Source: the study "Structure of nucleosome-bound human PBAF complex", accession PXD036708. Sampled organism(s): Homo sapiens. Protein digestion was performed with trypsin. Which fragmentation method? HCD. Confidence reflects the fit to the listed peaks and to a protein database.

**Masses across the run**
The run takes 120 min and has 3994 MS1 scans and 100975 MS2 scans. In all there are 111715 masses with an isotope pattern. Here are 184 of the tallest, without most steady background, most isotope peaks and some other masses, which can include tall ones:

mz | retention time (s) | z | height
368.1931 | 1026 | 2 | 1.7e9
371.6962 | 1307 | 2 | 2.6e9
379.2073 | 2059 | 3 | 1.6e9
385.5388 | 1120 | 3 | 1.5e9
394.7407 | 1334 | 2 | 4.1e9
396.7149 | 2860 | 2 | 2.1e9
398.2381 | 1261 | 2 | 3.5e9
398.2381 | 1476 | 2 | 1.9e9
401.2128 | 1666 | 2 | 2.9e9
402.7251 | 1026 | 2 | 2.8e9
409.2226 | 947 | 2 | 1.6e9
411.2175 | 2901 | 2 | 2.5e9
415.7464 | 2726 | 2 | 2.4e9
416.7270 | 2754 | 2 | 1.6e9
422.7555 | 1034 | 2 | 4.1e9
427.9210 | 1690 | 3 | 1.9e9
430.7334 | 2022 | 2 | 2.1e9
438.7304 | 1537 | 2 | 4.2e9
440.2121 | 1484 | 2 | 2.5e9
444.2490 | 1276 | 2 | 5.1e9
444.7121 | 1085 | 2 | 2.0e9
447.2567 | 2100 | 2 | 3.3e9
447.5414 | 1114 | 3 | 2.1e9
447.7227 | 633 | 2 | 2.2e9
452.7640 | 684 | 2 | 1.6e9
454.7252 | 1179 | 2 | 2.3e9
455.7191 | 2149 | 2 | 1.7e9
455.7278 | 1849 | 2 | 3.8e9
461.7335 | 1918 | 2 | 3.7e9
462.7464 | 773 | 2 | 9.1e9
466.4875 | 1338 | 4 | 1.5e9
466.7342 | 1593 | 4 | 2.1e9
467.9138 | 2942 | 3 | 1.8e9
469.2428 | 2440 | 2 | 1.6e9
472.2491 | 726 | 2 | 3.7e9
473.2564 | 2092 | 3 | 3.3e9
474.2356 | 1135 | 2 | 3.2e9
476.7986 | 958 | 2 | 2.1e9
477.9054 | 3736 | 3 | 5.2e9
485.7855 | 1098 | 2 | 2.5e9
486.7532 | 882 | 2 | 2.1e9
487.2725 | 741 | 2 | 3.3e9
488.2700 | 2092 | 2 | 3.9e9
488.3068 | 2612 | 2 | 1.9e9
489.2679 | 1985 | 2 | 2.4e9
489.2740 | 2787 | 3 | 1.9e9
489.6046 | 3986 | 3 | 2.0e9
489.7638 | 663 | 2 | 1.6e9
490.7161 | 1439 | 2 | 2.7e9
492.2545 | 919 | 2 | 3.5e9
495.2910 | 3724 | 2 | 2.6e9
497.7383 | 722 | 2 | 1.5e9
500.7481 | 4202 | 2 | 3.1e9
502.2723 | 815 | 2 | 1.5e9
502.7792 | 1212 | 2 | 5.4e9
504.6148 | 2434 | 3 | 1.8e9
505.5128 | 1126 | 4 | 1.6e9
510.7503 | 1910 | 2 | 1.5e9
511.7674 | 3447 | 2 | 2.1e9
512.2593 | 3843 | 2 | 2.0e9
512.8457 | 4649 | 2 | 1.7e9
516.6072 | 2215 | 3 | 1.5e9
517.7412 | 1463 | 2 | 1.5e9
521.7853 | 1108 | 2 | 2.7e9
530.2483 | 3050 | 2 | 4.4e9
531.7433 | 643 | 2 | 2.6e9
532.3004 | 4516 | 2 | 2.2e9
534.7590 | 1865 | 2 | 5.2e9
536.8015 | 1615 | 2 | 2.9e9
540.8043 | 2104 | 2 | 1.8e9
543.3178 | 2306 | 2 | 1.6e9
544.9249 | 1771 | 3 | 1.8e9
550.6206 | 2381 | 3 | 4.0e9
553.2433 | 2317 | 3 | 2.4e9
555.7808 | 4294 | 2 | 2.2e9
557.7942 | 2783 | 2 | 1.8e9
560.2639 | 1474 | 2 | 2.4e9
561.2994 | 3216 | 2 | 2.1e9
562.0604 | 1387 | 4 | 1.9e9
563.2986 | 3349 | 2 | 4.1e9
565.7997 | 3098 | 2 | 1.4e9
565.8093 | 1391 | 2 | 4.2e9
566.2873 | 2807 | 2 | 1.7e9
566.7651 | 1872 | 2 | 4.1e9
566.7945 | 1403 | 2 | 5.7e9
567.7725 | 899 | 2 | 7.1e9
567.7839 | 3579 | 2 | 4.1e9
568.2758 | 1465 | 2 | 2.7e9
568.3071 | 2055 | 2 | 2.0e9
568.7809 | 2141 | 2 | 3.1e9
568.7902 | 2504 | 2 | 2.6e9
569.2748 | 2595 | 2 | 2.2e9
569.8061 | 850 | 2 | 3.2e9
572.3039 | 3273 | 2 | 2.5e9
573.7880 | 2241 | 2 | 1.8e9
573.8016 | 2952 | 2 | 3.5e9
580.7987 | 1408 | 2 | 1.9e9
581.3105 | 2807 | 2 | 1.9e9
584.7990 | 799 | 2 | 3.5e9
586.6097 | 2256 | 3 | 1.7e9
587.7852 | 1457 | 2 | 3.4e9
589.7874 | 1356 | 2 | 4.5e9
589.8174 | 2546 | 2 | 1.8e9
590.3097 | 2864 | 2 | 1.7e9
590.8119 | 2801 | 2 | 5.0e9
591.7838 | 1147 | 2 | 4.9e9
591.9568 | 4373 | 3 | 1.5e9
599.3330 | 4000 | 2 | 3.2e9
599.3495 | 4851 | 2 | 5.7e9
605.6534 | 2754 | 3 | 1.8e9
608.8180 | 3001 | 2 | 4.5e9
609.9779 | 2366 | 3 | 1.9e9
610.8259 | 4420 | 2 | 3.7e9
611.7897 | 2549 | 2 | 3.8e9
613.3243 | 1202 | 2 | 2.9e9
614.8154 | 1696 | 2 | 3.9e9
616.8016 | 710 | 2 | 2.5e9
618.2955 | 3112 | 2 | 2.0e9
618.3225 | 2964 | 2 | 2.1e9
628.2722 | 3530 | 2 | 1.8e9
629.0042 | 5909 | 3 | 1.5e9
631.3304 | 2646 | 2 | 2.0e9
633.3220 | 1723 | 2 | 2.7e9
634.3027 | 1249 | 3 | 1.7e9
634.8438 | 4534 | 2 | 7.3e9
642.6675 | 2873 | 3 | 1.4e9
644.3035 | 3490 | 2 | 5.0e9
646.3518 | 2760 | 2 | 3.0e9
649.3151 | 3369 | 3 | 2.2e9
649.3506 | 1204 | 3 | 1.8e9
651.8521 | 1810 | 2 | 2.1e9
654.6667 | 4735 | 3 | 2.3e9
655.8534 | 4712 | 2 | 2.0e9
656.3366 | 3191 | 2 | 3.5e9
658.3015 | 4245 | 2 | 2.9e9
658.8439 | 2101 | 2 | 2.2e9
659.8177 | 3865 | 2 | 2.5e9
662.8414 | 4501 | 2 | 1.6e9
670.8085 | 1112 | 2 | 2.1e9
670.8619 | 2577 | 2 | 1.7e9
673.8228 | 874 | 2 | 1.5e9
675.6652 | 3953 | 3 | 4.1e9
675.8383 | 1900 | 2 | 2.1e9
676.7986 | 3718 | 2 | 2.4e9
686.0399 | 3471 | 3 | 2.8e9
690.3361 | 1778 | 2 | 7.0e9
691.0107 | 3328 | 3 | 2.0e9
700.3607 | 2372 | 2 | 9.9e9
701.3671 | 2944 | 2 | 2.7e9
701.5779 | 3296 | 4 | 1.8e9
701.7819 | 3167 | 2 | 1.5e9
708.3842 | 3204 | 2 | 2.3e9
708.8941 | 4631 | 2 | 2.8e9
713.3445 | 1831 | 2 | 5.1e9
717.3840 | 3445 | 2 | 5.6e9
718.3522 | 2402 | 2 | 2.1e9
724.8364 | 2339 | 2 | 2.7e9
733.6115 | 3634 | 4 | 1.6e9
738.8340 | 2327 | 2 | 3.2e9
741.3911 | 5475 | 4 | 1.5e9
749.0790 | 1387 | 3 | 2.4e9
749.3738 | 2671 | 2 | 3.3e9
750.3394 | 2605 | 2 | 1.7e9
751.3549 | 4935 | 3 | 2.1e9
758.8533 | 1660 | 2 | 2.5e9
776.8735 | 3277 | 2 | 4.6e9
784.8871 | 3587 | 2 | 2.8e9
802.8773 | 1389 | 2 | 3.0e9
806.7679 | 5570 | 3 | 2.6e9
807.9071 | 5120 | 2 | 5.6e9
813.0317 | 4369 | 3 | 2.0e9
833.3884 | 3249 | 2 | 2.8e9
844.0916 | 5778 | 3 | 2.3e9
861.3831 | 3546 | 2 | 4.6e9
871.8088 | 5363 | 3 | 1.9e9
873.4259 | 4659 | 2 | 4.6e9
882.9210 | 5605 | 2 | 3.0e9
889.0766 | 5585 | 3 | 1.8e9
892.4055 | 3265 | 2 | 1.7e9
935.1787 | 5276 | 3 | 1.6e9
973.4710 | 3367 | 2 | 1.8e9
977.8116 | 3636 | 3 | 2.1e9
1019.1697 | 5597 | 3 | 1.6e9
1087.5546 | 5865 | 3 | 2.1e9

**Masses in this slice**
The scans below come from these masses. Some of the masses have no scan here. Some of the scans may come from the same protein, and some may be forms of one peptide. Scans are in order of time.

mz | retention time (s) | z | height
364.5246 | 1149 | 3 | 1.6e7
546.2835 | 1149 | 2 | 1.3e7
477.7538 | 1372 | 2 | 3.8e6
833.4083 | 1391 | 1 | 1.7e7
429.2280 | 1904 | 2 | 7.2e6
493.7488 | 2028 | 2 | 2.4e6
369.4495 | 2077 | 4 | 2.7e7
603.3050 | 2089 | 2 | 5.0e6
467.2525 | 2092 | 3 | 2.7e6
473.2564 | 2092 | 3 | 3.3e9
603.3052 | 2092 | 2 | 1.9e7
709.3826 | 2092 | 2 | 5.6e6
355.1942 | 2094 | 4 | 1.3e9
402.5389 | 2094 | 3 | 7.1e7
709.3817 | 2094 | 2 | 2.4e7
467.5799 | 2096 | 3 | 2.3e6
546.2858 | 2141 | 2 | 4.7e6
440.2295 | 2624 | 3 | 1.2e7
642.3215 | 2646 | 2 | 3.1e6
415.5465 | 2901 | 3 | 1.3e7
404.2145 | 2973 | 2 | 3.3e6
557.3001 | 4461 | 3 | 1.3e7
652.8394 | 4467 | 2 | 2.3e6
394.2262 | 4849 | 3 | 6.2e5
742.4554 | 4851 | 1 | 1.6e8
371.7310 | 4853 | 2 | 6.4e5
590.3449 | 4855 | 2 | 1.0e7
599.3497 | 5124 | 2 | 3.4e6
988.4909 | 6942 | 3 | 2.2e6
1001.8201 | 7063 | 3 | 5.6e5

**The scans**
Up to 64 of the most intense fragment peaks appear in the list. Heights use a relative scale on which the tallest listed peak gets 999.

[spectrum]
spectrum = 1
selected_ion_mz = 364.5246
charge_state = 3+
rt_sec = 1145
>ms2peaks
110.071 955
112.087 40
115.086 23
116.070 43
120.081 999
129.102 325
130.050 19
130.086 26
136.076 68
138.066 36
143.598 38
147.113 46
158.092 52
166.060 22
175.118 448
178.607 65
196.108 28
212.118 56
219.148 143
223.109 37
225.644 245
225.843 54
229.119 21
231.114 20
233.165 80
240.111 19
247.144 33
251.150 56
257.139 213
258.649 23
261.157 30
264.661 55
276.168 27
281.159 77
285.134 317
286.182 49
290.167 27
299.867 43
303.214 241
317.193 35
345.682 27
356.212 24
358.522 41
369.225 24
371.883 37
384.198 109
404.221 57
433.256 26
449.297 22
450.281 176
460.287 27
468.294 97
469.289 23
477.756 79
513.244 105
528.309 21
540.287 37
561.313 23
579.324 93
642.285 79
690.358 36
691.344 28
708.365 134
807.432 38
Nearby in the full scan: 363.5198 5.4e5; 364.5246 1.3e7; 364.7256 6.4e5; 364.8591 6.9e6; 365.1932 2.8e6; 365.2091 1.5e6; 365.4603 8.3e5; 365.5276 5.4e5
Annotation:
* 175.118 = y1
* 303.214 = y2
* 450.281 = y3
* 225.644 = y3(2+)
* 579.324 = y4
* 290.167 = y4(2+)
* 708.365 = y5
* 807.432 = y6
* 404.221 = y6(2+)
* 477.756 = y7(2+)
* 285.134 = b2
* 384.198 = b3
* 513.244 = b4
* 642.285 = b5
* 158.092 = y1-NH3
* 143.598 = y2-NH3(2+)
* 433.256 = y3-NH3
* 561.313 = y4-H2O
* 281.159 = y4-H2O(2+)
* 690.358 = y5-H2O
* 691.344 = y5-NH3
* 345.682 = y5-H2O(2+)
* 257.139 = a2
* 358.522 = p-H2O(3+)
* 219.148 = int. FV-CO
* 229.119 = int. VE
* 247.144 = int. FV
* 276.168 = int. FK
* 110.071 = imm(H)
* 112.087 = imm(R-NH3)
* 120.081 = imm(F)
Rank 1: HFVEEFKR (almost certain, 99%)
Source protein: Heat shock 70 kDa protein 1A (HSPA1A, P0DMV8) (or a close relative)

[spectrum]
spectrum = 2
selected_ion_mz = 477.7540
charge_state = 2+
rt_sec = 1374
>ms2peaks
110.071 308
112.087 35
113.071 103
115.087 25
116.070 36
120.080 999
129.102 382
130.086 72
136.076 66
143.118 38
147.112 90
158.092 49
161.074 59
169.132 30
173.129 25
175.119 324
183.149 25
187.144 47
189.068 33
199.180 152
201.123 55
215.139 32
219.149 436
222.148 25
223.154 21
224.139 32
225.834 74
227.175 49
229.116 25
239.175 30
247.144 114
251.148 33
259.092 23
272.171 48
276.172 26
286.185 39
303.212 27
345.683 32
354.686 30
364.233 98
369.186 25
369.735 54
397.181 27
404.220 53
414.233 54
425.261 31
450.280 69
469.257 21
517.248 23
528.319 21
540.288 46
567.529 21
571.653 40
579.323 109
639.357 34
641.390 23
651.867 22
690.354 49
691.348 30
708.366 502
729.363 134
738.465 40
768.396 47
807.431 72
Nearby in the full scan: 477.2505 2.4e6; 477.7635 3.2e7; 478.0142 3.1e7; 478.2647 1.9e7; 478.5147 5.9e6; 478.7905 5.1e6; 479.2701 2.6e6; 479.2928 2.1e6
Against scan 1, this peptide measures about 137.06 Da lighter. Shared peaks include that scan's y1, y2, y3, y4, y5, y6 and y6(2+). Moved by the same mass: scan 1's b3 to 247.144 (b2 here).
Annotation:
* 175.119 = y1
* 303.212 = y2
* 450.280 = y3
* 579.323 = y4
* 708.366 = y5
* 354.686 = y5(2+)
* 807.431 = y6
* 404.220 = y6(2+)
* 247.144 = b2
* 158.092 = y1-NH3
* 286.185 = y2-NH3
* 690.354 = y5-H2O
* 345.683 = y5-H2O(2+)
* 219.149 = a2
* 201.123 = int. VE-CO
* 229.116 = int. VE
* 259.092 = int. EE
* 276.172 = int. FK
* 112.087 = imm(R-NH3)
* 120.080 = imm(F)
Rank 1: FVEEFKR (almost certain, 99%)
Source protein: Heat shock 70 kDa protein 1A (HSPA1A, P0DMV8) (or a close relative)

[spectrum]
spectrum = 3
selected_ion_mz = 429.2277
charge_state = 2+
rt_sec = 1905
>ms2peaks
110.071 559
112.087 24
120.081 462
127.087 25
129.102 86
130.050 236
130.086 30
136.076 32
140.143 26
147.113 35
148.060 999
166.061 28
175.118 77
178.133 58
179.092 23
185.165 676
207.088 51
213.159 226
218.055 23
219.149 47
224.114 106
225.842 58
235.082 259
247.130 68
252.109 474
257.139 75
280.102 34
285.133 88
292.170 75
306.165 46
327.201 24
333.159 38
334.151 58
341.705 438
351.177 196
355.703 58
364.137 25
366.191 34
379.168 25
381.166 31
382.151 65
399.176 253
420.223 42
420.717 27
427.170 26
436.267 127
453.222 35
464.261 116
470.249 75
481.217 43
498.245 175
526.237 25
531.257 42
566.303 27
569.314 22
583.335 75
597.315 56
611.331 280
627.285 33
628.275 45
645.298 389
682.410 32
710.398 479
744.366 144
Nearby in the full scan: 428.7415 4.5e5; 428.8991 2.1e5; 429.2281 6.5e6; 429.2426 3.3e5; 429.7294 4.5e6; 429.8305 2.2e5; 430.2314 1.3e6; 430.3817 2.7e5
Annotation:
* 148.060 = y1
* 247.130 = y2
* 531.257 = y4
* 645.298 = y5
* 744.366 = y6
* 213.159 = b2
* 327.201 = b3
* 464.261 = b4
* 611.331 = b5
* 306.165 = b5(2+)
* 710.398 = b6
* 355.703 = b6(2+)
* 130.050 = y1-H2O
* 627.285 = y5-H2O
* 628.275 = y5-NH3
* 185.165 = a2
* 436.267 = a4
* 583.335 = a5
* 420.223 = p-H2O(2+)
* 420.717 = p-NH3(2+)
* 224.114 = int. NH-CO
* 252.109 = int. NH
* 257.139 = int. HF-CO
* 285.133 = int. HF
* 351.177 = int. VNH
* 399.176 = int. NHF
* 498.245 = int. VNHF
* 110.071 = imm(H)
* 120.081 = imm(F)
Rank 1: LVNHFVE (almost certain, 98%)
Source protein: Heat shock 70 kDa protein 1A (HSPA1A, P0DMV8)

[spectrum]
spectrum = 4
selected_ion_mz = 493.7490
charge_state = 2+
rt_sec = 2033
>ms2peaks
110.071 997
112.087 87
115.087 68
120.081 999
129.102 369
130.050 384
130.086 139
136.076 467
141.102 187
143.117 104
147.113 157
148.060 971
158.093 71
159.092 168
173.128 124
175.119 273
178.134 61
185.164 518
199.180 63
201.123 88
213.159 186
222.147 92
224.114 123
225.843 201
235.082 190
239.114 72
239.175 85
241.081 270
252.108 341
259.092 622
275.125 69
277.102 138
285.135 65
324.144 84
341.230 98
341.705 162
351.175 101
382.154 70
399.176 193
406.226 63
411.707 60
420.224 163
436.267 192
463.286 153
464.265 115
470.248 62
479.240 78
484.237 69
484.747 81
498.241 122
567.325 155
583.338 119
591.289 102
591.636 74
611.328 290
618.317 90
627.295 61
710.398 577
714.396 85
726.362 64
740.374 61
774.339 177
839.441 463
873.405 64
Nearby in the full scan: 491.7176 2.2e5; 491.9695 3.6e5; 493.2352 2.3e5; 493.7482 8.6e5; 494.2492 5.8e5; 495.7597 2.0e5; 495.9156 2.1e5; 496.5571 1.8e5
Compared with scan 3, the neutral mass is about 129.04 Da heavier. Shared peaks include scan 3's b2, b4, b5, b6 and y1. Moved by the same mass, divided by the ion's charge: scan 3's b6(2+) to 420.224 (b7(2+) here), y5 to 774.339 (y6 here), y6 to 873.405 (y7 here).
Annotation:
* 148.060 = y1
* 277.102 = y2
* 774.339 = y6
* 873.405 = y7
* 213.159 = b2
* 464.265 = b4
* 611.328 = b5
* 710.398 = b6
* 839.441 = b7
* 420.224 = b7(2+)
* 130.050 = y1-H2O
* 259.092 = y2-H2O
* 411.707 = b7-NH3(2+)
* 185.164 = a2
* 436.267 = a4
* 583.338 = a5
* 484.747 = p-H2O(2+)
* 224.114 = int. NH-CO
* 252.108 = int. NH
* 285.135 = int. HF
* 351.175 = int. VNH
* 399.176 = int. NHF
* 498.241 = int. VNHF
* 110.071 = imm(H)
* 120.081 = imm(F)
Rank 1: LVNHFVEE (almost certain, 98%)
Source protein: Heat shock 70 kDa protein 1A (HSPA1A, P0DMV8)

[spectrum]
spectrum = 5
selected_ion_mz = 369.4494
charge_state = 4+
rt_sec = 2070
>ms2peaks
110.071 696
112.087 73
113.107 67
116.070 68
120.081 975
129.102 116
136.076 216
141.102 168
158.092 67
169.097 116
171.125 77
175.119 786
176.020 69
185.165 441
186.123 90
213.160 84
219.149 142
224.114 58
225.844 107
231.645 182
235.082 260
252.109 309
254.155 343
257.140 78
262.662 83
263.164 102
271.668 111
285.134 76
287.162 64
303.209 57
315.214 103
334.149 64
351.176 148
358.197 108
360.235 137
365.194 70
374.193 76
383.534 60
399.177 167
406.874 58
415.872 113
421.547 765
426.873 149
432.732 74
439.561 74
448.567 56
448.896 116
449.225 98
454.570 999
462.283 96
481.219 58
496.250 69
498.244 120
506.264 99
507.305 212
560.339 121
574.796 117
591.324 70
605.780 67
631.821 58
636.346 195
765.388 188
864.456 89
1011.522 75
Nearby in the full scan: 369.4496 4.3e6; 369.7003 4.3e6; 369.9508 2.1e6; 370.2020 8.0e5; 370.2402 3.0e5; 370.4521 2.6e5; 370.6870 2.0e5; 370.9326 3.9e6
Relative to scan 4, the neutral mass is about 488.29 Da heavier. The peaks in common include that scan's b2. Moved by the same mass: scan 4's y1 to 636.346 (y4 here), y2 to 765.388 (y5 here).
Annotation:
* 175.119 = y1
* 360.235 = y2
* 507.305 = y3
* 254.155 = y3(2+)
* 636.346 = y4
* 765.388 = y5
* 864.456 = y6
* 432.732 = y6(2+)
* 1011.522 = y7
* 506.264 = y7(2+)
* 574.796 = y8(2+)
* 383.534 = y8(3+)
* 631.821 = y9(2+)
* 421.547 = y9(3+)
* 454.570 = y10(3+)
* 213.160 = b2
* 158.092 = y1-NH3
* 374.193 = y5-H2O(2+)
* 185.165 = a2
* 365.194 = p-NH3(4+)
* 224.114 = int. NH-CO
* 252.109 = int. NH
* 257.140 = int. HF-CO
* 285.134 = int. HF
* 351.176 = int. VNH
* 399.177 = int. NHF
* 498.244 = int. VNHF
* 110.071 = imm(H)
* 112.087 = imm(R-NH3)
* 120.081 = imm(F)
Rank 1: LVNHFVEEFK(cam)R (more likely than not, 75%) / something else (less likely, 25%)
Source protein: Heat shock 70 kDa protein 1A (HSPA1A, P0DMV8), if the peptide is right

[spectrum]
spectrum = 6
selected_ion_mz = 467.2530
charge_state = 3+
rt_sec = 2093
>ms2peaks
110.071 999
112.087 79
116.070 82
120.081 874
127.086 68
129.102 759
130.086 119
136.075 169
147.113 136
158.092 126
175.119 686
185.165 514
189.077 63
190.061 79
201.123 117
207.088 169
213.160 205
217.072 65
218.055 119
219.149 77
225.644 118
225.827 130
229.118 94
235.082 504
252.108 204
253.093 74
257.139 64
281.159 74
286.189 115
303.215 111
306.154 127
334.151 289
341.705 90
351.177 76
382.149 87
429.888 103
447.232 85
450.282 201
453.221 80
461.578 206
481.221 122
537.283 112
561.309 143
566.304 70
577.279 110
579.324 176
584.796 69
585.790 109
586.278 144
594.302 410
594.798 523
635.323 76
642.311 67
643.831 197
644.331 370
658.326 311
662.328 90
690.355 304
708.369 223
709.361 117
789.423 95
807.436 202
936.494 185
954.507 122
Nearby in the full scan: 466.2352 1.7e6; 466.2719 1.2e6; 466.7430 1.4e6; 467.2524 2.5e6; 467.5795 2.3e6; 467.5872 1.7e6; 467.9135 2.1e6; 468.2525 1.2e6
Annotation: -
Rank 1: no reliable match

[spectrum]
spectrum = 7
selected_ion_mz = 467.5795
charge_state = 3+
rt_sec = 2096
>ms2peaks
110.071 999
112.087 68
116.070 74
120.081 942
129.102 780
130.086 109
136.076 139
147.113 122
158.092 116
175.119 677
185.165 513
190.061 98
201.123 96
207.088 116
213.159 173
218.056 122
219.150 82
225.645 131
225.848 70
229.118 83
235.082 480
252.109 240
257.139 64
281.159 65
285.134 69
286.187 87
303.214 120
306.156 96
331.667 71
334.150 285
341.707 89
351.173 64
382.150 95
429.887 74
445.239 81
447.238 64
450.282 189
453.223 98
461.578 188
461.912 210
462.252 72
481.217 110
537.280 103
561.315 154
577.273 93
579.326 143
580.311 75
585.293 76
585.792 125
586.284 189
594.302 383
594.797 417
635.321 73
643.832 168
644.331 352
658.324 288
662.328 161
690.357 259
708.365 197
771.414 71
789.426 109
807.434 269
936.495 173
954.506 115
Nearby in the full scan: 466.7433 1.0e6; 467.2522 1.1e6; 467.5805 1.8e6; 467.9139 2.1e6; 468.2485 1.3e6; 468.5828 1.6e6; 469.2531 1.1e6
Against scan 1, the neutral mass is about 309.16 Da heavier. Shared peaks include that scan's y1, y2, y3, y3(2+), y4, y5 and y6. Moved by the same mass: scan 1's b2 to 594.302 (b5 here).
Annotation:
* 175.119 = y1
* 303.214 = y2
* 450.282 = y3
* 225.645 = y3(2+)
* 579.326 = y4
* 708.365 = y5
* 807.434 = y6
* 954.506 = y7
* 594.797 = y9(2+)
* 644.331 = y10(2+)
* 429.887 = y10(3+)
* 213.159 = b2
* 447.238 = b4
* 594.302 = b5
* 158.092 = y1-NH3
* 286.187 = y2-NH3
* 561.315 = y4-H2O
* 281.159 = y4-H2O(2+)
* 690.357 = y5-H2O
* 789.426 = y6-H2O
* 936.495 = y7-H2O
* 537.280 = y8-H2O(2+)
* 585.792 = y9-H2O(2+)
* 586.284 = y9-NH3(2+)
* 635.321 = y10-H2O(2+)
* 577.273 = b5-NH3
* 185.165 = a2
* 461.578 = p-H2O(3+)
* 461.912 = p-NH3(3+)
* 201.123 = int. VE-CO
* 207.088 = int. N(-nh3)H-CO
* 229.118 = int. VE
* 235.082 = int. N(-nh3)H
* 257.139 = int. HF-CO
* 285.134 = int. HF
* 334.150 = int. VN(-nh3)H
* 382.150 = int. N(-nh3)HF
* 481.217 = int. VN(-nh3)HF
* 110.071 = imm(H)
* 112.087 = imm(R-NH3)
* 120.081 = imm(F)
Rank 1: LVN(-nh3)HFVEEFKR (more likely than not, 75%) / something else (less likely, 25%)
Source protein: Heat shock 70 kDa protein 1A (HSPA1A, P0DMV8), if the peptide is right

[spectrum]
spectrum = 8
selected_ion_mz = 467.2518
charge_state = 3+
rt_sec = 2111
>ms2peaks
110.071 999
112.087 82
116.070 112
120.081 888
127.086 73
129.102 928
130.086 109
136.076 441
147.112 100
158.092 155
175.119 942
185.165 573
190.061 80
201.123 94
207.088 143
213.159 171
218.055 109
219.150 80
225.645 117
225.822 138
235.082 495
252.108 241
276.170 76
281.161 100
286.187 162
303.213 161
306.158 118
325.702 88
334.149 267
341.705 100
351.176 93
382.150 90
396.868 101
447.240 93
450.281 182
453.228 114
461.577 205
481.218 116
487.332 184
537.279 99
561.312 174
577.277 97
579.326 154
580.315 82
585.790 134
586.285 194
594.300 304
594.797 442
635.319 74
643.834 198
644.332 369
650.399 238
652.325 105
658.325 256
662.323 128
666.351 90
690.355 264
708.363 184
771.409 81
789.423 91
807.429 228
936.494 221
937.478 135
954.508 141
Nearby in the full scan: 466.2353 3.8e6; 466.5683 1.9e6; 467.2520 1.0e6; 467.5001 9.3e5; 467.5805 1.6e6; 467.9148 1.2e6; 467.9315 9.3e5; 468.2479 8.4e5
Annotation: -
Rank 1: no confident match

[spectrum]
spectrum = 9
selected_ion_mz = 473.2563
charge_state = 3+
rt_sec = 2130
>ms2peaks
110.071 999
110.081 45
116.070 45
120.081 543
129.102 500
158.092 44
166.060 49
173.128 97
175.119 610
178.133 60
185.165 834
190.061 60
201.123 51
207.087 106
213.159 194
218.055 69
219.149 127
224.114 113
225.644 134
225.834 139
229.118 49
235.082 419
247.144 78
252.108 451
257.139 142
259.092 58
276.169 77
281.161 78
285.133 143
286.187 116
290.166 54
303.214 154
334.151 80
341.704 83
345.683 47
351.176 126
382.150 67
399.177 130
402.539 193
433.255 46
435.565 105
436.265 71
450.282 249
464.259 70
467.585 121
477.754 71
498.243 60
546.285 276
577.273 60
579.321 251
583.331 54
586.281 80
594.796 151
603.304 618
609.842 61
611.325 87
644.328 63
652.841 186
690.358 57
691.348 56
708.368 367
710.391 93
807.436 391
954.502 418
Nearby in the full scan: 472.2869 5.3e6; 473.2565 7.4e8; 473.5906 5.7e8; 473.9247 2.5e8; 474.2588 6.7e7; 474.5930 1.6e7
Relative to scan 1, the neutral mass is about 326.20 Da heavier. The peaks in common include that scan's y2, y3, y3(2+), y4, y4(2+), y5, y6 and y7(2+). Shifted by that mass: that scan's b2 to 611.325 (b5 here), b3 to 710.391 (b6 here).
Annotation:
* 175.119 = y1
* 303.214 = y2
* 450.282 = y3
* 225.644 = y3(2+)
* 579.321 = y4
* 290.166 = y4(2+)
* 708.368 = y5
* 807.436 = y6
* 954.502 = y7
* 477.754 = y7(2+)
* 546.285 = y8(2+)
* 603.304 = y9(2+)
* 402.539 = y9(3+)
* 652.841 = y10(2+)
* 435.565 = y10(3+)
* 213.159 = b2
* 464.259 = b4
* 611.325 = b5
* 710.391 = b6
* 158.092 = y1-NH3
* 286.187 = y2-NH3
* 433.255 = y3-NH3
* 281.161 = y4-H2O(2+)
* 690.358 = y5-H2O
* 691.348 = y5-NH3
* 345.683 = y5-H2O(2+)
* 594.796 = y9-NH3(2+)
* 644.328 = y10-NH3(2+)
* 185.165 = a2
* 436.265 = a4
* 583.331 = a5
* 467.585 = p-NH3(3+)
* 201.123 = int. VE-CO
* 219.149 = int. FV-CO
* 224.114 = int. NH-CO
* 229.118 = int. VE
* 247.144 = int. FV
* 252.108 = int. NH
* 257.139 = int. HF-CO
* 259.092 = int. EE
* 276.169 = int. FK
* 285.133 = int. HF
* 351.176 = int. VNH
* 399.177 = int. NHF
* 498.243 = int. VNHF
* 110.071 = imm(H)
* 120.081 = imm(F)
Rank 1: LVNHFVEEFKR (almost certain, 99%)
Source protein: Heat shock 70 kDa protein 1A (HSPA1A, P0DMV8)

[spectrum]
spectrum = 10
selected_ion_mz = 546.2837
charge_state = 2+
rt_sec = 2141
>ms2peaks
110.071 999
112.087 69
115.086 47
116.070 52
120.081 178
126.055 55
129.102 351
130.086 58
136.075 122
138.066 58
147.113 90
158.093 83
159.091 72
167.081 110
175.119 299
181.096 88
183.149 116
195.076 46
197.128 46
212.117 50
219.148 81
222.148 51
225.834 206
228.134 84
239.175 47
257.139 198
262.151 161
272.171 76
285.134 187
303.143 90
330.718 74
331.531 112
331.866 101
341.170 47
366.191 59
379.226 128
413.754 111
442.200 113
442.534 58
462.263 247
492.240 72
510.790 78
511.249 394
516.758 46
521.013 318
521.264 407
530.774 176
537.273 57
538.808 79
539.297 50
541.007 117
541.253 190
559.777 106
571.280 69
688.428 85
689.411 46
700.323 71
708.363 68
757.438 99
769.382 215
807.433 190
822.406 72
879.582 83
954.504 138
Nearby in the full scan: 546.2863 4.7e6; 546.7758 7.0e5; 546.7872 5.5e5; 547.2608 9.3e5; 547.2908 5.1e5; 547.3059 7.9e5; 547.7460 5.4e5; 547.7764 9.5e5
Same neutral mass as scan 1, at another charge, but 17 min later. Recurring here: scan 1's b2, y1, y5 and y6.
Annotation:
* 175.119 = y1
* 708.363 = y5
* 807.433 = y6
* 954.504 = y7
* 285.134 = b2
* 158.093 = y1-NH3
* 366.191 = b3-H2O
* 257.139 = a2
* 537.273 = p-H2O(2+)
* 110.071 = imm(H)
* 112.087 = imm(R-NH3)
* 120.081 = imm(F)
Rank 1: HFVEEFKR (highly likely, 95%)
Source protein: Heat shock 70 kDa protein 1A (HSPA1A, P0DMV8) (or a close relative)

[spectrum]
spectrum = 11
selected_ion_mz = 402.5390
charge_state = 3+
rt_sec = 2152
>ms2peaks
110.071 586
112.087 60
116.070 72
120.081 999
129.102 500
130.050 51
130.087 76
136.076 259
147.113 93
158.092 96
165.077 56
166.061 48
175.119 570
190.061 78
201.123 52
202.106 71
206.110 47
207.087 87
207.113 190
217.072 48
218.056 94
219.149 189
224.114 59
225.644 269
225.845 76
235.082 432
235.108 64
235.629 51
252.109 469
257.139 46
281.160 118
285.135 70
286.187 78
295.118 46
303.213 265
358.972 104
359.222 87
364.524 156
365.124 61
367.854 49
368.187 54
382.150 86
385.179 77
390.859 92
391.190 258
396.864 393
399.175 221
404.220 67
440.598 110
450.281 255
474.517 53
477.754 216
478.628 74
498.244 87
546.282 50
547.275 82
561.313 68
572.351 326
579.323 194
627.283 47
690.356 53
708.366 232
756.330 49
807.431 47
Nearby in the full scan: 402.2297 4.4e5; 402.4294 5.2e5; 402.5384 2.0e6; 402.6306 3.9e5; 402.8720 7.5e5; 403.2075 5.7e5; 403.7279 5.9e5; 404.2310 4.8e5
Against scan 10, the neutral mass is about 114.04 Da heavier. Recurring here: that scan's y1, y5 and y6. Moved by the same mass: that scan's b2 to 399.175 (b3 here).
Annotation:
* 175.119 = y1
* 303.213 = y2
* 450.281 = y3
* 225.644 = y3(2+)
* 579.323 = y4
* 708.366 = y5
* 807.431 = y6
* 404.220 = y6(2+)
* 477.754 = y7(2+)
* 546.282 = y8(2+)
* 364.524 = y8(3+)
* 252.109 = b2
* 399.175 = b3
* 498.244 = b4
* 627.283 = b5
* 756.330 = b6
* 158.092 = y1-NH3
* 286.187 = y2-NH3
* 561.313 = y4-H2O
* 281.160 = y4-H2O(2+)
* 690.356 = y5-H2O
* 235.082 = b2-NH3
* 382.150 = b3-NH3
* 224.114 = a2
* 396.864 = p-NH3(3+)
* 257.139 = int. HF-CO
* 285.135 = int. HF
* 110.071 = imm(H)
* 112.087 = imm(R-NH3)
* 120.081 = imm(F)
Rank 1: NHFVEEFKR (almost certain, 99%)
Source protein: Heat shock 70 kDa protein 1A (HSPA1A, P0DMV8)

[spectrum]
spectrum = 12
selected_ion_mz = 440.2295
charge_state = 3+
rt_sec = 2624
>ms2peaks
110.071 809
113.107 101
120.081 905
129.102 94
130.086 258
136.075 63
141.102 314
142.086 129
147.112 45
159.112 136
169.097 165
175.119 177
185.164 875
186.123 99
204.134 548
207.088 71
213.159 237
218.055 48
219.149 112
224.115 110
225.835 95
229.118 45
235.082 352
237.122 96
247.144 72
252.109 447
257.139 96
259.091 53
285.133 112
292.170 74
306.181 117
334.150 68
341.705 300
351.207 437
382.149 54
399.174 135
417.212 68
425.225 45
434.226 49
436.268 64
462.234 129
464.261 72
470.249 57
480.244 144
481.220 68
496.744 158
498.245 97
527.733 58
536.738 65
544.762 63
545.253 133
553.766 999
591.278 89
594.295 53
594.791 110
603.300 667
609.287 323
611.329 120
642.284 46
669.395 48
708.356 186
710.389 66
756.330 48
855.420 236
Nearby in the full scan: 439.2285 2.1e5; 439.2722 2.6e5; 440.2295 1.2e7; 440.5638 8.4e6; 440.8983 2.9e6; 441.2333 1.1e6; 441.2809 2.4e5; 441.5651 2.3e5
Relative to scan 9, this peptide measures about 99.08 Da lighter. Recurring here: scan 9's b2, b4 and b5. Moved by the same mass: that scan's y2 to 204.134 (y1 here), y4 to 480.244 (y3 here), y5 to 609.287 (y4 here), y6 to 708.356 (y5 here), y7 to 855.420 (y6 here).
Annotation:
* 204.134 = y1
* 480.244 = y3
* 609.287 = y4
* 708.356 = y5
* 855.420 = y6
* 496.744 = y7(2+)
* 553.766 = y8(2+)
* 603.300 = y9(2+)
* 213.159 = b2
* 464.261 = b4
* 611.329 = b5
* 186.123 = y1-H2O
* 462.234 = y3-H2O
* 591.278 = y4-H2O
* 544.762 = y8-H2O(2+)
* 545.253 = y8-NH3(2+)
* 594.791 = y9-NH3(2+)
* 185.164 = a2
* 436.268 = a4
* 434.226 = p-H2O(3+)
* 219.149 = int. FV-CO
* 224.115 = int. NH-CO
* 229.118 = int. VE
* 247.144 = int. FV
* 252.109 = int. NH
* 257.139 = int. HF-CO
* 259.091 = int. EE
* 285.133 = int. HF
* 399.174 = int. NHF
* 498.245 = int. VNHF
* 110.071 = imm(H)
* 120.081 = imm(F)
Rank 1: LVNHFVEEFK(cam) (about even, 55%) / LVNHFVEE(cam)FK (less likely, 15%) / something else (less likely, 30%)
The site of the modification is ambiguous.
Source protein: Heat shock 70 kDa protein 1A (HSPA1A, P0DMV8), if the peptide is right

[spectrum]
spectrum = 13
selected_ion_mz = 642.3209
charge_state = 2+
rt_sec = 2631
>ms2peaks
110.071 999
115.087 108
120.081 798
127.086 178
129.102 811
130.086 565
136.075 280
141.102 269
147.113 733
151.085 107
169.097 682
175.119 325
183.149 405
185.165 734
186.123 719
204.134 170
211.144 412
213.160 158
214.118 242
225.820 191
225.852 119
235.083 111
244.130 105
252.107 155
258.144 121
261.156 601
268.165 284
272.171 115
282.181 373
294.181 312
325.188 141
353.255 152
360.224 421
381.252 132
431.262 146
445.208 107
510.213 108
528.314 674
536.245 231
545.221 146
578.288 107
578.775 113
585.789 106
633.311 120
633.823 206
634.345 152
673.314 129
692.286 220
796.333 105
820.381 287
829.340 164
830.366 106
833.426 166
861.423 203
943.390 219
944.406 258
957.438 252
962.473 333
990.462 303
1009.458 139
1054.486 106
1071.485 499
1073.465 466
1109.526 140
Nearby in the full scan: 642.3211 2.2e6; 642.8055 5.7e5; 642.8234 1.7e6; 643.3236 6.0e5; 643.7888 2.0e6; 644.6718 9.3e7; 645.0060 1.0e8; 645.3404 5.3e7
Relative to scan 9, the neutral mass is about 134.12 Da lighter. Shared peaks include scan 9's b2. Shifted by that mass, divided by the ion's charge: that scan's y6 to 673.314 (y5 here), y7 to 820.381 (y6 here), y9(2+) to 536.245 (y8(2+) here).
Annotation:
* 147.113 = y1
* 294.181 = y2
* 673.314 = y5
* 820.381 = y6
* 957.438 = y7
* 1071.485 = y8
* 536.245 = y8(2+)
* 213.160 = b2
* 861.423 = b7
* 990.462 = b8
* 129.102 = y1-H2O
* 130.086 = y1-NH3
* 185.165 = a2
* 833.426 = a7
* 962.473 = a8
* 633.311 = p-H2O(2+)
* 110.071 = imm(H)
* 120.081 = imm(F)
Rank 1: LVNHFVEEFK + a sodium ion in place of a proton (+21.982 Da) (site open) (highly likely, 90%)
Source protein: Heat shock 70 kDa protein 1A (HSPA1A, P0DMV8)

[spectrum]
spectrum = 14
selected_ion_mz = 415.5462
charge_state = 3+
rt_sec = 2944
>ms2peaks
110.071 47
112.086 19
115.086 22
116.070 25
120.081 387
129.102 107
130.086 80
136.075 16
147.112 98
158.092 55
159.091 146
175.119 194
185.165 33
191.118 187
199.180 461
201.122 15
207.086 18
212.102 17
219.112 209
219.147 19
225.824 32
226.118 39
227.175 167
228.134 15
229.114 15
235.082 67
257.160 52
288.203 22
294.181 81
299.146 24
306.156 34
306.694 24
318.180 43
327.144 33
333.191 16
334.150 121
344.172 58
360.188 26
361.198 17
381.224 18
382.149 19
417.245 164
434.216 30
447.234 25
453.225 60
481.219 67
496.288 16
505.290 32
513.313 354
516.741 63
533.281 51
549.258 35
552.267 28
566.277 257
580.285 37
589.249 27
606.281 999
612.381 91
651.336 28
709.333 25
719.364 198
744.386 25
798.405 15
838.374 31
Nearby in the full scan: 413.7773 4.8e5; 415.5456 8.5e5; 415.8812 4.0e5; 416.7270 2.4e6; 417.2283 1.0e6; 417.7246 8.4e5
Against scan 13, the neutral mass is about 39.01 Da lighter. Recurring here: scan 13's y1 and y2. Moved by the same mass, divided by the ion's charge: scan 13's y8(2+) to 516.741.
Annotation:
* 147.112 = y1
* 294.181 = y2
* 552.267 = y4
* 651.336 = y5
* 798.405 = y6
* 516.741 = y8(2+)
* 566.277 = y9(2+)
* 447.234 = b4
* 129.102 = y1-H2O
* 130.086 = y1-NH3
* 185.165 = a2
* 110.071 = imm(H)
* 120.081 = imm(F)
Rank 1: LVN(-nh3)HFVEEFK (more likely than not, 75%) / something else (less likely, 25%)
Source protein: Heat shock 70 kDa protein 1A (HSPA1A, P0DMV8), if the peptide is right

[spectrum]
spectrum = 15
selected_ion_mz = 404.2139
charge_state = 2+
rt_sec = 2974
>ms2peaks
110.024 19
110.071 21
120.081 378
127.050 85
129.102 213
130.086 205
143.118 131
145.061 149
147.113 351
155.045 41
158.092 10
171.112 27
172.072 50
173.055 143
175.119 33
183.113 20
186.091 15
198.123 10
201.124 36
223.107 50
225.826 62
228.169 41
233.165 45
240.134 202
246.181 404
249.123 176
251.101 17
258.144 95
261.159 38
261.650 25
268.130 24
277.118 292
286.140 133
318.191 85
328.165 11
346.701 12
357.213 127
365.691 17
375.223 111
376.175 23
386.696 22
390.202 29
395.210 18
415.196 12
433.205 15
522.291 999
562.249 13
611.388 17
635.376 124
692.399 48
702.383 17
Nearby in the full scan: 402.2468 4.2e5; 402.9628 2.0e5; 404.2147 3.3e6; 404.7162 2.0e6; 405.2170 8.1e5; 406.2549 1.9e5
Annotation:
* 147.113 = y1
* 246.181 = y2
* 375.223 = y3
* 522.291 = y4
* 261.650 = y4(2+)
* 635.376 = y5
* 318.191 = y5(2+)
* 692.399 = y6
* 346.701 = y6(2+)
* 173.055 = b2
* 286.140 = b3
* 433.205 = b4
* 562.249 = b5
* 129.102 = y1-H2O
* 130.086 = y1-NH3
* 228.169 = y2-H2O
* 357.213 = y3-H2O
* 155.045 = b2-H2O
* 268.130 = b3-H2O
* 415.196 = b4-H2O
* 145.061 = a2
* 258.144 = a3
* 395.210 = p-H2O(2+)
* 143.118 = int. GI-CO
* 171.112 = int. GI
* 233.165 = int. IF-CO
* 249.123 = int. FE-CO
* 261.159 = int. IF
* 277.118 = int. FE
* 390.202 = int. IFE
* 120.081 = imm(F)
Rank 1: DGIFEVK (almost certain, 99%)
Source protein: Heat shock 70 kDa protein 1A (HSPA1A, P0DMV8) (or a close relative)

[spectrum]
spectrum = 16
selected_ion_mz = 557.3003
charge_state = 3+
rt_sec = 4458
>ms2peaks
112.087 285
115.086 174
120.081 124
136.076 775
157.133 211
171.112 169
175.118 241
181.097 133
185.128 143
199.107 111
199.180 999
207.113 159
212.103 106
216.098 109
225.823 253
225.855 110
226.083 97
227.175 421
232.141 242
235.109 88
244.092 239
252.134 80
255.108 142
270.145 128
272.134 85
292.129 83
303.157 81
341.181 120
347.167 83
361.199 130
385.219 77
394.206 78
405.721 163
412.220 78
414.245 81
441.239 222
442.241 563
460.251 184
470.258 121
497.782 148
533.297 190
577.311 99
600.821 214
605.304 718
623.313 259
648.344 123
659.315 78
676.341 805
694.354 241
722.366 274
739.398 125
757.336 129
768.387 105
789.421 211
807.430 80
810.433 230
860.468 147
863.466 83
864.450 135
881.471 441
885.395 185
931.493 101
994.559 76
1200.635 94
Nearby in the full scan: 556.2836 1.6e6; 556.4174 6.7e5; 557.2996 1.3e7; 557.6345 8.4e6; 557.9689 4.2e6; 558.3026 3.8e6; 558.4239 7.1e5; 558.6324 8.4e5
Annotation: -
Rank 1: unassigned

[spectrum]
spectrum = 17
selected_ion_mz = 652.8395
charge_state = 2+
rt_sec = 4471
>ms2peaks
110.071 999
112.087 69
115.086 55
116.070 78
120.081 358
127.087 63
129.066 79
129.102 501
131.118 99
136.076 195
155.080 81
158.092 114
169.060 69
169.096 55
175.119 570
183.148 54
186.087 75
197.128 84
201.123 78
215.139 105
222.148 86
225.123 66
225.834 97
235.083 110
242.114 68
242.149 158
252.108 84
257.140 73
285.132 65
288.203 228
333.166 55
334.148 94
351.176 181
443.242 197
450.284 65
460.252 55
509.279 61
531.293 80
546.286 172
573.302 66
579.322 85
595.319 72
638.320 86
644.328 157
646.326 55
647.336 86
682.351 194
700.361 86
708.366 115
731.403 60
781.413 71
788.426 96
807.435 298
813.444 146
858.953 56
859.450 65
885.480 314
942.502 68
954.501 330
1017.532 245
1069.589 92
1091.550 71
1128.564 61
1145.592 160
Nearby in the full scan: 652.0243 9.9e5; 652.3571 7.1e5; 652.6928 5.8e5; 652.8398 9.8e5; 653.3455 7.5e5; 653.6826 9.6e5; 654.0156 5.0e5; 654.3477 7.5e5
Relative to scan 11, the neutral mass is about 99.07 Da heavier. Recurring here: scan 11's y1, y3, y4, y5, y6 and y8(2+). Moved by the same mass: scan 11's b2 to 351.176 (b3 here).
Annotation:
* 175.119 = y1
* 450.284 = y3
* 579.322 = y4
* 708.366 = y5
* 807.435 = y6
* 954.501 = y7
* 1091.550 = y8
* 546.286 = y8(2+)
* 351.176 = b3
* 158.092 = y1-NH3
* 333.166 = b3-H2O
* 334.148 = b3-NH3
* 644.328 = p-NH3(2+)
* 252.108 = int. NH
* 257.140 = int. HF-CO
* 285.132 = int. HF
* 110.071 = imm(H)
* 112.087 = imm(R-NH3)
* 120.081 = imm(F)
Rank 1: VNHFVEEFKR (almost certain, 99%)
Source protein: Heat shock 70 kDa protein 1A (HSPA1A, P0DMV8)

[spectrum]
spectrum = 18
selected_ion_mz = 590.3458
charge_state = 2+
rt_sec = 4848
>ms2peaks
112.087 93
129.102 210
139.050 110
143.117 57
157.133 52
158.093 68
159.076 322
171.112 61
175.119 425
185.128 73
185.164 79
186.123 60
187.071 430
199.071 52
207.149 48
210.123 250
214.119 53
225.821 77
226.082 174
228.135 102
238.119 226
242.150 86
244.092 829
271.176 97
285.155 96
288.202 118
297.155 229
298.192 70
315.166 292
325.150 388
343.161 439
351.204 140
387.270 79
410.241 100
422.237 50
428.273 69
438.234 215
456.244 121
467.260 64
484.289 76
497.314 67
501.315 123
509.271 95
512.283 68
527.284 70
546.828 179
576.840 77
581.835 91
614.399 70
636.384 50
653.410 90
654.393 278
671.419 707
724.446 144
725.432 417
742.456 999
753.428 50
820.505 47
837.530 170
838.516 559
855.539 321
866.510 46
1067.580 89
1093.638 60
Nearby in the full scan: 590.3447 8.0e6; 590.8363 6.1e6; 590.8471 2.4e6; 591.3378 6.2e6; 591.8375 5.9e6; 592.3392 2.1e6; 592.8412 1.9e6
Annotation: -
Rank 1: unassigned

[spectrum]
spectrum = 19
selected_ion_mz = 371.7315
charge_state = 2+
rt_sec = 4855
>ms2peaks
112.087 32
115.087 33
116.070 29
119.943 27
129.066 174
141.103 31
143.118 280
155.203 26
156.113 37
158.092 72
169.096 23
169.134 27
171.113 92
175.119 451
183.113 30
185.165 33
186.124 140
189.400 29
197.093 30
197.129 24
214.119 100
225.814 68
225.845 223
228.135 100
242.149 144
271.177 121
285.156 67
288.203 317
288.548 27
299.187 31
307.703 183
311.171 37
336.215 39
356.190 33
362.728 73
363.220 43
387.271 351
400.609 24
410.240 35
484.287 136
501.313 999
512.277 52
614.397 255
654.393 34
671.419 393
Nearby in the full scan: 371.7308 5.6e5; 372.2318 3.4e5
Annotation:
* 175.119 = y1
* 288.203 = y2
* 387.271 = y3
* 501.313 = y4
* 614.397 = y5
* 307.703 = y5(2+)
* 671.419 = y6
* 336.215 = y6(2+)
* 129.066 = b2
* 242.149 = b3
* 356.190 = b4
* 158.092 = y1-NH3
* 271.177 = y2-NH3
* 484.287 = y4-NH3
* 299.187 = y5-NH3(2+)
* 654.393 = y6-NH3
* 362.728 = p-H2O(2+)
* 363.220 = p-NH3(2+)
* 143.118 = int. GL-CO
* 171.113 = int. GL
* 186.124 = int. NV-CO
* 214.119 = int. NV
* 228.135 = int. LN
* 285.156 = int. GLN
* 112.087 = imm(R-NH3)
Rank 1: AGLNVLR (almost certain, 99%)
Source protein: Heat shock 70 kDa protein 1A (HSPA1A, P0DMV8) (or a close relative)

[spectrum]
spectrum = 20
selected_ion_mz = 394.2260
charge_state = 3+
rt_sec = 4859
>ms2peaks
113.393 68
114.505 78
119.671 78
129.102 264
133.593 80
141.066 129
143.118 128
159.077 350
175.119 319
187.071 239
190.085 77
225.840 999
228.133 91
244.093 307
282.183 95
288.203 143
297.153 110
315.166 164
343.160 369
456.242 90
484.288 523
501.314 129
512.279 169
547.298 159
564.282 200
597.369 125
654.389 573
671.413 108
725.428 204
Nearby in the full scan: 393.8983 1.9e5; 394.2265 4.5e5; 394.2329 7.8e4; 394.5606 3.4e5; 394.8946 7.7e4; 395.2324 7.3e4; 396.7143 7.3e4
Annotation: -
Rank 1: no peptide assigned

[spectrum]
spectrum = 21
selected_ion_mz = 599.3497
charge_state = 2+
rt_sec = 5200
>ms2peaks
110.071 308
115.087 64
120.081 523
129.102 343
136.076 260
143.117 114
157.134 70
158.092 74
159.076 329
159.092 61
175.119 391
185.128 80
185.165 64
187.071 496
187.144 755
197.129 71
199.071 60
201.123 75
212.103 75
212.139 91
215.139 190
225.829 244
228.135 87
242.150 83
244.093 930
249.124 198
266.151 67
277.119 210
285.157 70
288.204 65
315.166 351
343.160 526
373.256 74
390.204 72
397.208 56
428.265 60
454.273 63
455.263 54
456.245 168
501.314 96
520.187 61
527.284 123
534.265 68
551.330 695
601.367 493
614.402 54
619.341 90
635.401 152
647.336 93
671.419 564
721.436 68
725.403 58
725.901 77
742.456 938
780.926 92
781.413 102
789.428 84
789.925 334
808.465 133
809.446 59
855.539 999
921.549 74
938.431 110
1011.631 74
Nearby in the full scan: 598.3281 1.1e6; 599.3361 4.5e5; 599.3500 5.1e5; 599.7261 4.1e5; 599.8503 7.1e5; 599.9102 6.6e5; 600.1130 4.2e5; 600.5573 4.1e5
Compared with scan 19, the neutral mass is about 455.24 Da heavier. Shared peaks include that scan's y1, y2, y4, y5 and y6.
Annotation:
* 175.119 = y1
* 288.204 = y2
* 501.314 = y4
* 614.402 = y5
* 671.419 = y6
* 742.456 = y7
* 855.539 = y8
* 1011.631 = y10
* 187.071 = b2
* 244.093 = b3
* 343.160 = b4
* 456.245 = b5
* 527.284 = b6
* 158.092 = y1-NH3
* 159.076 = a2
* 315.166 = a4
* 157.134 = int. IA-CO
* 185.128 = int. IA
* 228.135 = int. LN
* 242.150 = int. IAG
* 285.157 = int. GLN
Rank 1: DAGVIAGLNVLR (almost certain, 99%)
Source protein: Heat shock 70 kDa protein 1A (HSPA1A, P0DMV8) (or a close relative)

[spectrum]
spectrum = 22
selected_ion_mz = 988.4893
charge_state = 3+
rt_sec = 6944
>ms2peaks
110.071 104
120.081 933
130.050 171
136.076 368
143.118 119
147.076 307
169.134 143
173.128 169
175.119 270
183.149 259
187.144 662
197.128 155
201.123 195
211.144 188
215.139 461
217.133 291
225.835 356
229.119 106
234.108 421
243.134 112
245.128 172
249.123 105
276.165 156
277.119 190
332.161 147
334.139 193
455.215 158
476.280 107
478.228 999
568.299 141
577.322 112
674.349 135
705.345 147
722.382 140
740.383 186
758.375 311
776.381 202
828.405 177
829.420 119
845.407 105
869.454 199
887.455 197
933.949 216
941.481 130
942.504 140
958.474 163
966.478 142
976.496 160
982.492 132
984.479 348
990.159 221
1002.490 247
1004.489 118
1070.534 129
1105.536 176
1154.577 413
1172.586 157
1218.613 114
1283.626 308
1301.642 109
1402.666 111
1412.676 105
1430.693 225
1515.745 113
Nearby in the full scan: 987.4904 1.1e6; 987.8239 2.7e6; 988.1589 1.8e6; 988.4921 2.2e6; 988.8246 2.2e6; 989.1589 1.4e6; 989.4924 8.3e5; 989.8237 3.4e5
Annotation: -
Rank 1: not identified

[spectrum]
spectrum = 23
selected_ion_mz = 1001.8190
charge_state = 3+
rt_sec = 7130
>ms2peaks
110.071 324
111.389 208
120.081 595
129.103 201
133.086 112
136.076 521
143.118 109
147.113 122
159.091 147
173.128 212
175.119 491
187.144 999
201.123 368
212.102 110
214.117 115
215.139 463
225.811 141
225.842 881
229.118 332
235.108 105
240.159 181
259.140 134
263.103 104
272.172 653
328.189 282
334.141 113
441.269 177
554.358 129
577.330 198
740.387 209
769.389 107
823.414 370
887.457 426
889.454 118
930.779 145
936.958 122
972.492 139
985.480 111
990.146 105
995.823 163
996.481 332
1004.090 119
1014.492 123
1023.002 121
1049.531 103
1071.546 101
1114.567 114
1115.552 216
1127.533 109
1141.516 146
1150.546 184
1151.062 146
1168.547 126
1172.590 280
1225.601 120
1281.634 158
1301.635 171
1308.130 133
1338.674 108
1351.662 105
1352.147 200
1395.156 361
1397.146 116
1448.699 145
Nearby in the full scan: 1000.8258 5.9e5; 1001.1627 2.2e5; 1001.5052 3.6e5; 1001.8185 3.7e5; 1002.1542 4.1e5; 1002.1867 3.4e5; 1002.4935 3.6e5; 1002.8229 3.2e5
Annotation:
* 175.119 = y1
* 577.330 = y5
* 740.387 = y6
* 887.457 = y7
* 1115.552 = y9
* 1172.590 = y10
* 1301.635 = y11
* 1448.699 = y12
* 1014.492 = y17(2+)
* 1308.130 = y23(2+)
* 1351.662 = y24(2+)
* 1395.156 = y25(2+)
* 215.139 = b2
* 1127.533 = b11
* 259.140 = y2-NH3
* 187.144 = a2
* 995.823 = p-H2O(3+)
* 173.128 = int. LS-CO
* 201.123 = int. LS
* 229.118 = int. ID
* 235.108 = int. DF-CO
* 263.103 = int. DF
* 334.141 = int. FEG
* 120.081 = imm(F)
* 136.076 = imm(Y)
Rank 1: TLSSSTQASLEIDSLFEGIDFYTSITR with a sodium ion in place of a proton (+21.982 Da) (unlocalised) (highly likely, 90%)
Source protein: Heat shock 70 kDa protein 1A (HSPA1A, P0DMV8)

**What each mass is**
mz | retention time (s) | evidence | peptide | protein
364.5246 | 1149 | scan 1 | HFVEEFKR | HSPA1A (or a close relative)
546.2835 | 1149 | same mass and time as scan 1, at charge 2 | HFVEEFKR | HSPA1A (or a close relative)
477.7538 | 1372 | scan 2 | FVEEFKR | HSPA1A (or a close relative)
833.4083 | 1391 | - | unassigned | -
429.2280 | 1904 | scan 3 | LVNHFVE | HSPA1A
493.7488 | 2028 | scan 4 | LVNHFVEE | HSPA1A
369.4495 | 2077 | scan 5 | LVNHFVEEFK(cam)R (uncertain) | HSPA1A, if the peptide is right
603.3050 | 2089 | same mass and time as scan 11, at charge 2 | NHFVEEFKR | HSPA1A
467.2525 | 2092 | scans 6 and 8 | unassigned | -
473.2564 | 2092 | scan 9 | LVNHFVEEFKR | HSPA1A
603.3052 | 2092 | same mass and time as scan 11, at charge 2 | NHFVEEFKR | HSPA1A
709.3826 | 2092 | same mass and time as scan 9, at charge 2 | LVNHFVEEFKR | HSPA1A
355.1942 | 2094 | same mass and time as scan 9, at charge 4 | LVNHFVEEFKR | HSPA1A
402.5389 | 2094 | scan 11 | NHFVEEFKR | HSPA1A
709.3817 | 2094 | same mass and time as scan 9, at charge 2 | LVNHFVEEFKR | HSPA1A
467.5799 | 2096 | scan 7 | LVN(-nh3)HFVEEFKR (uncertain) | HSPA1A, if the peptide is right
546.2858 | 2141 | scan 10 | HFVEEFKR | HSPA1A (or a close relative)
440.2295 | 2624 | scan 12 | LVNHFVEEFK(cam) (uncertain) | HSPA1A, if the peptide is right
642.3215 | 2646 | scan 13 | LVNHFVEEFK with a sodium ion in place of a proton (+21.982 Da) (unlocalised) | HSPA1A
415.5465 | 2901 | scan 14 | LVN(-nh3)HFVEEFK (uncertain) | HSPA1A, if the peptide is right
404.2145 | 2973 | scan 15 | DGIFEVK | HSPA1A (or a close relative)
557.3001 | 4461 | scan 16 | unassigned | -
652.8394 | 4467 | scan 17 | VNHFVEEFKR | HSPA1A
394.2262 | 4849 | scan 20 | unassigned | -
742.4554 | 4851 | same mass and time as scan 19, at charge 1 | AGLNVLR | HSPA1A (or a close relative)
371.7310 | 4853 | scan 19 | AGLNVLR | HSPA1A (or a close relative)
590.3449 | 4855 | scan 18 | unassigned | -
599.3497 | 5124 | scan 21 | DAGVIAGLNVLR | HSPA1A (or a close relative)
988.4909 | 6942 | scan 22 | unassigned | -
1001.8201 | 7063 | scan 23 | TLSSSTQASLEIDSLFEGIDFYTSITR plus a sodium ion in place of a proton (+21.982 Da), site not determined | HSPA1A

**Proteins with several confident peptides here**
- Scans 1, 2, 3, 4, 9, 10, 11, 13, 15, 17, 19, 21 and 23: 12 peptides of Heat shock 70 kDa protein 1A (HSPA1A, P0DMV8). These scans cover residues 160-171, 214-220, 237-247 and 273-299 of its 641 residues. 5 of the peptides could also come from a close relative. Scans 5, 7, 12 and 14 may belong here too.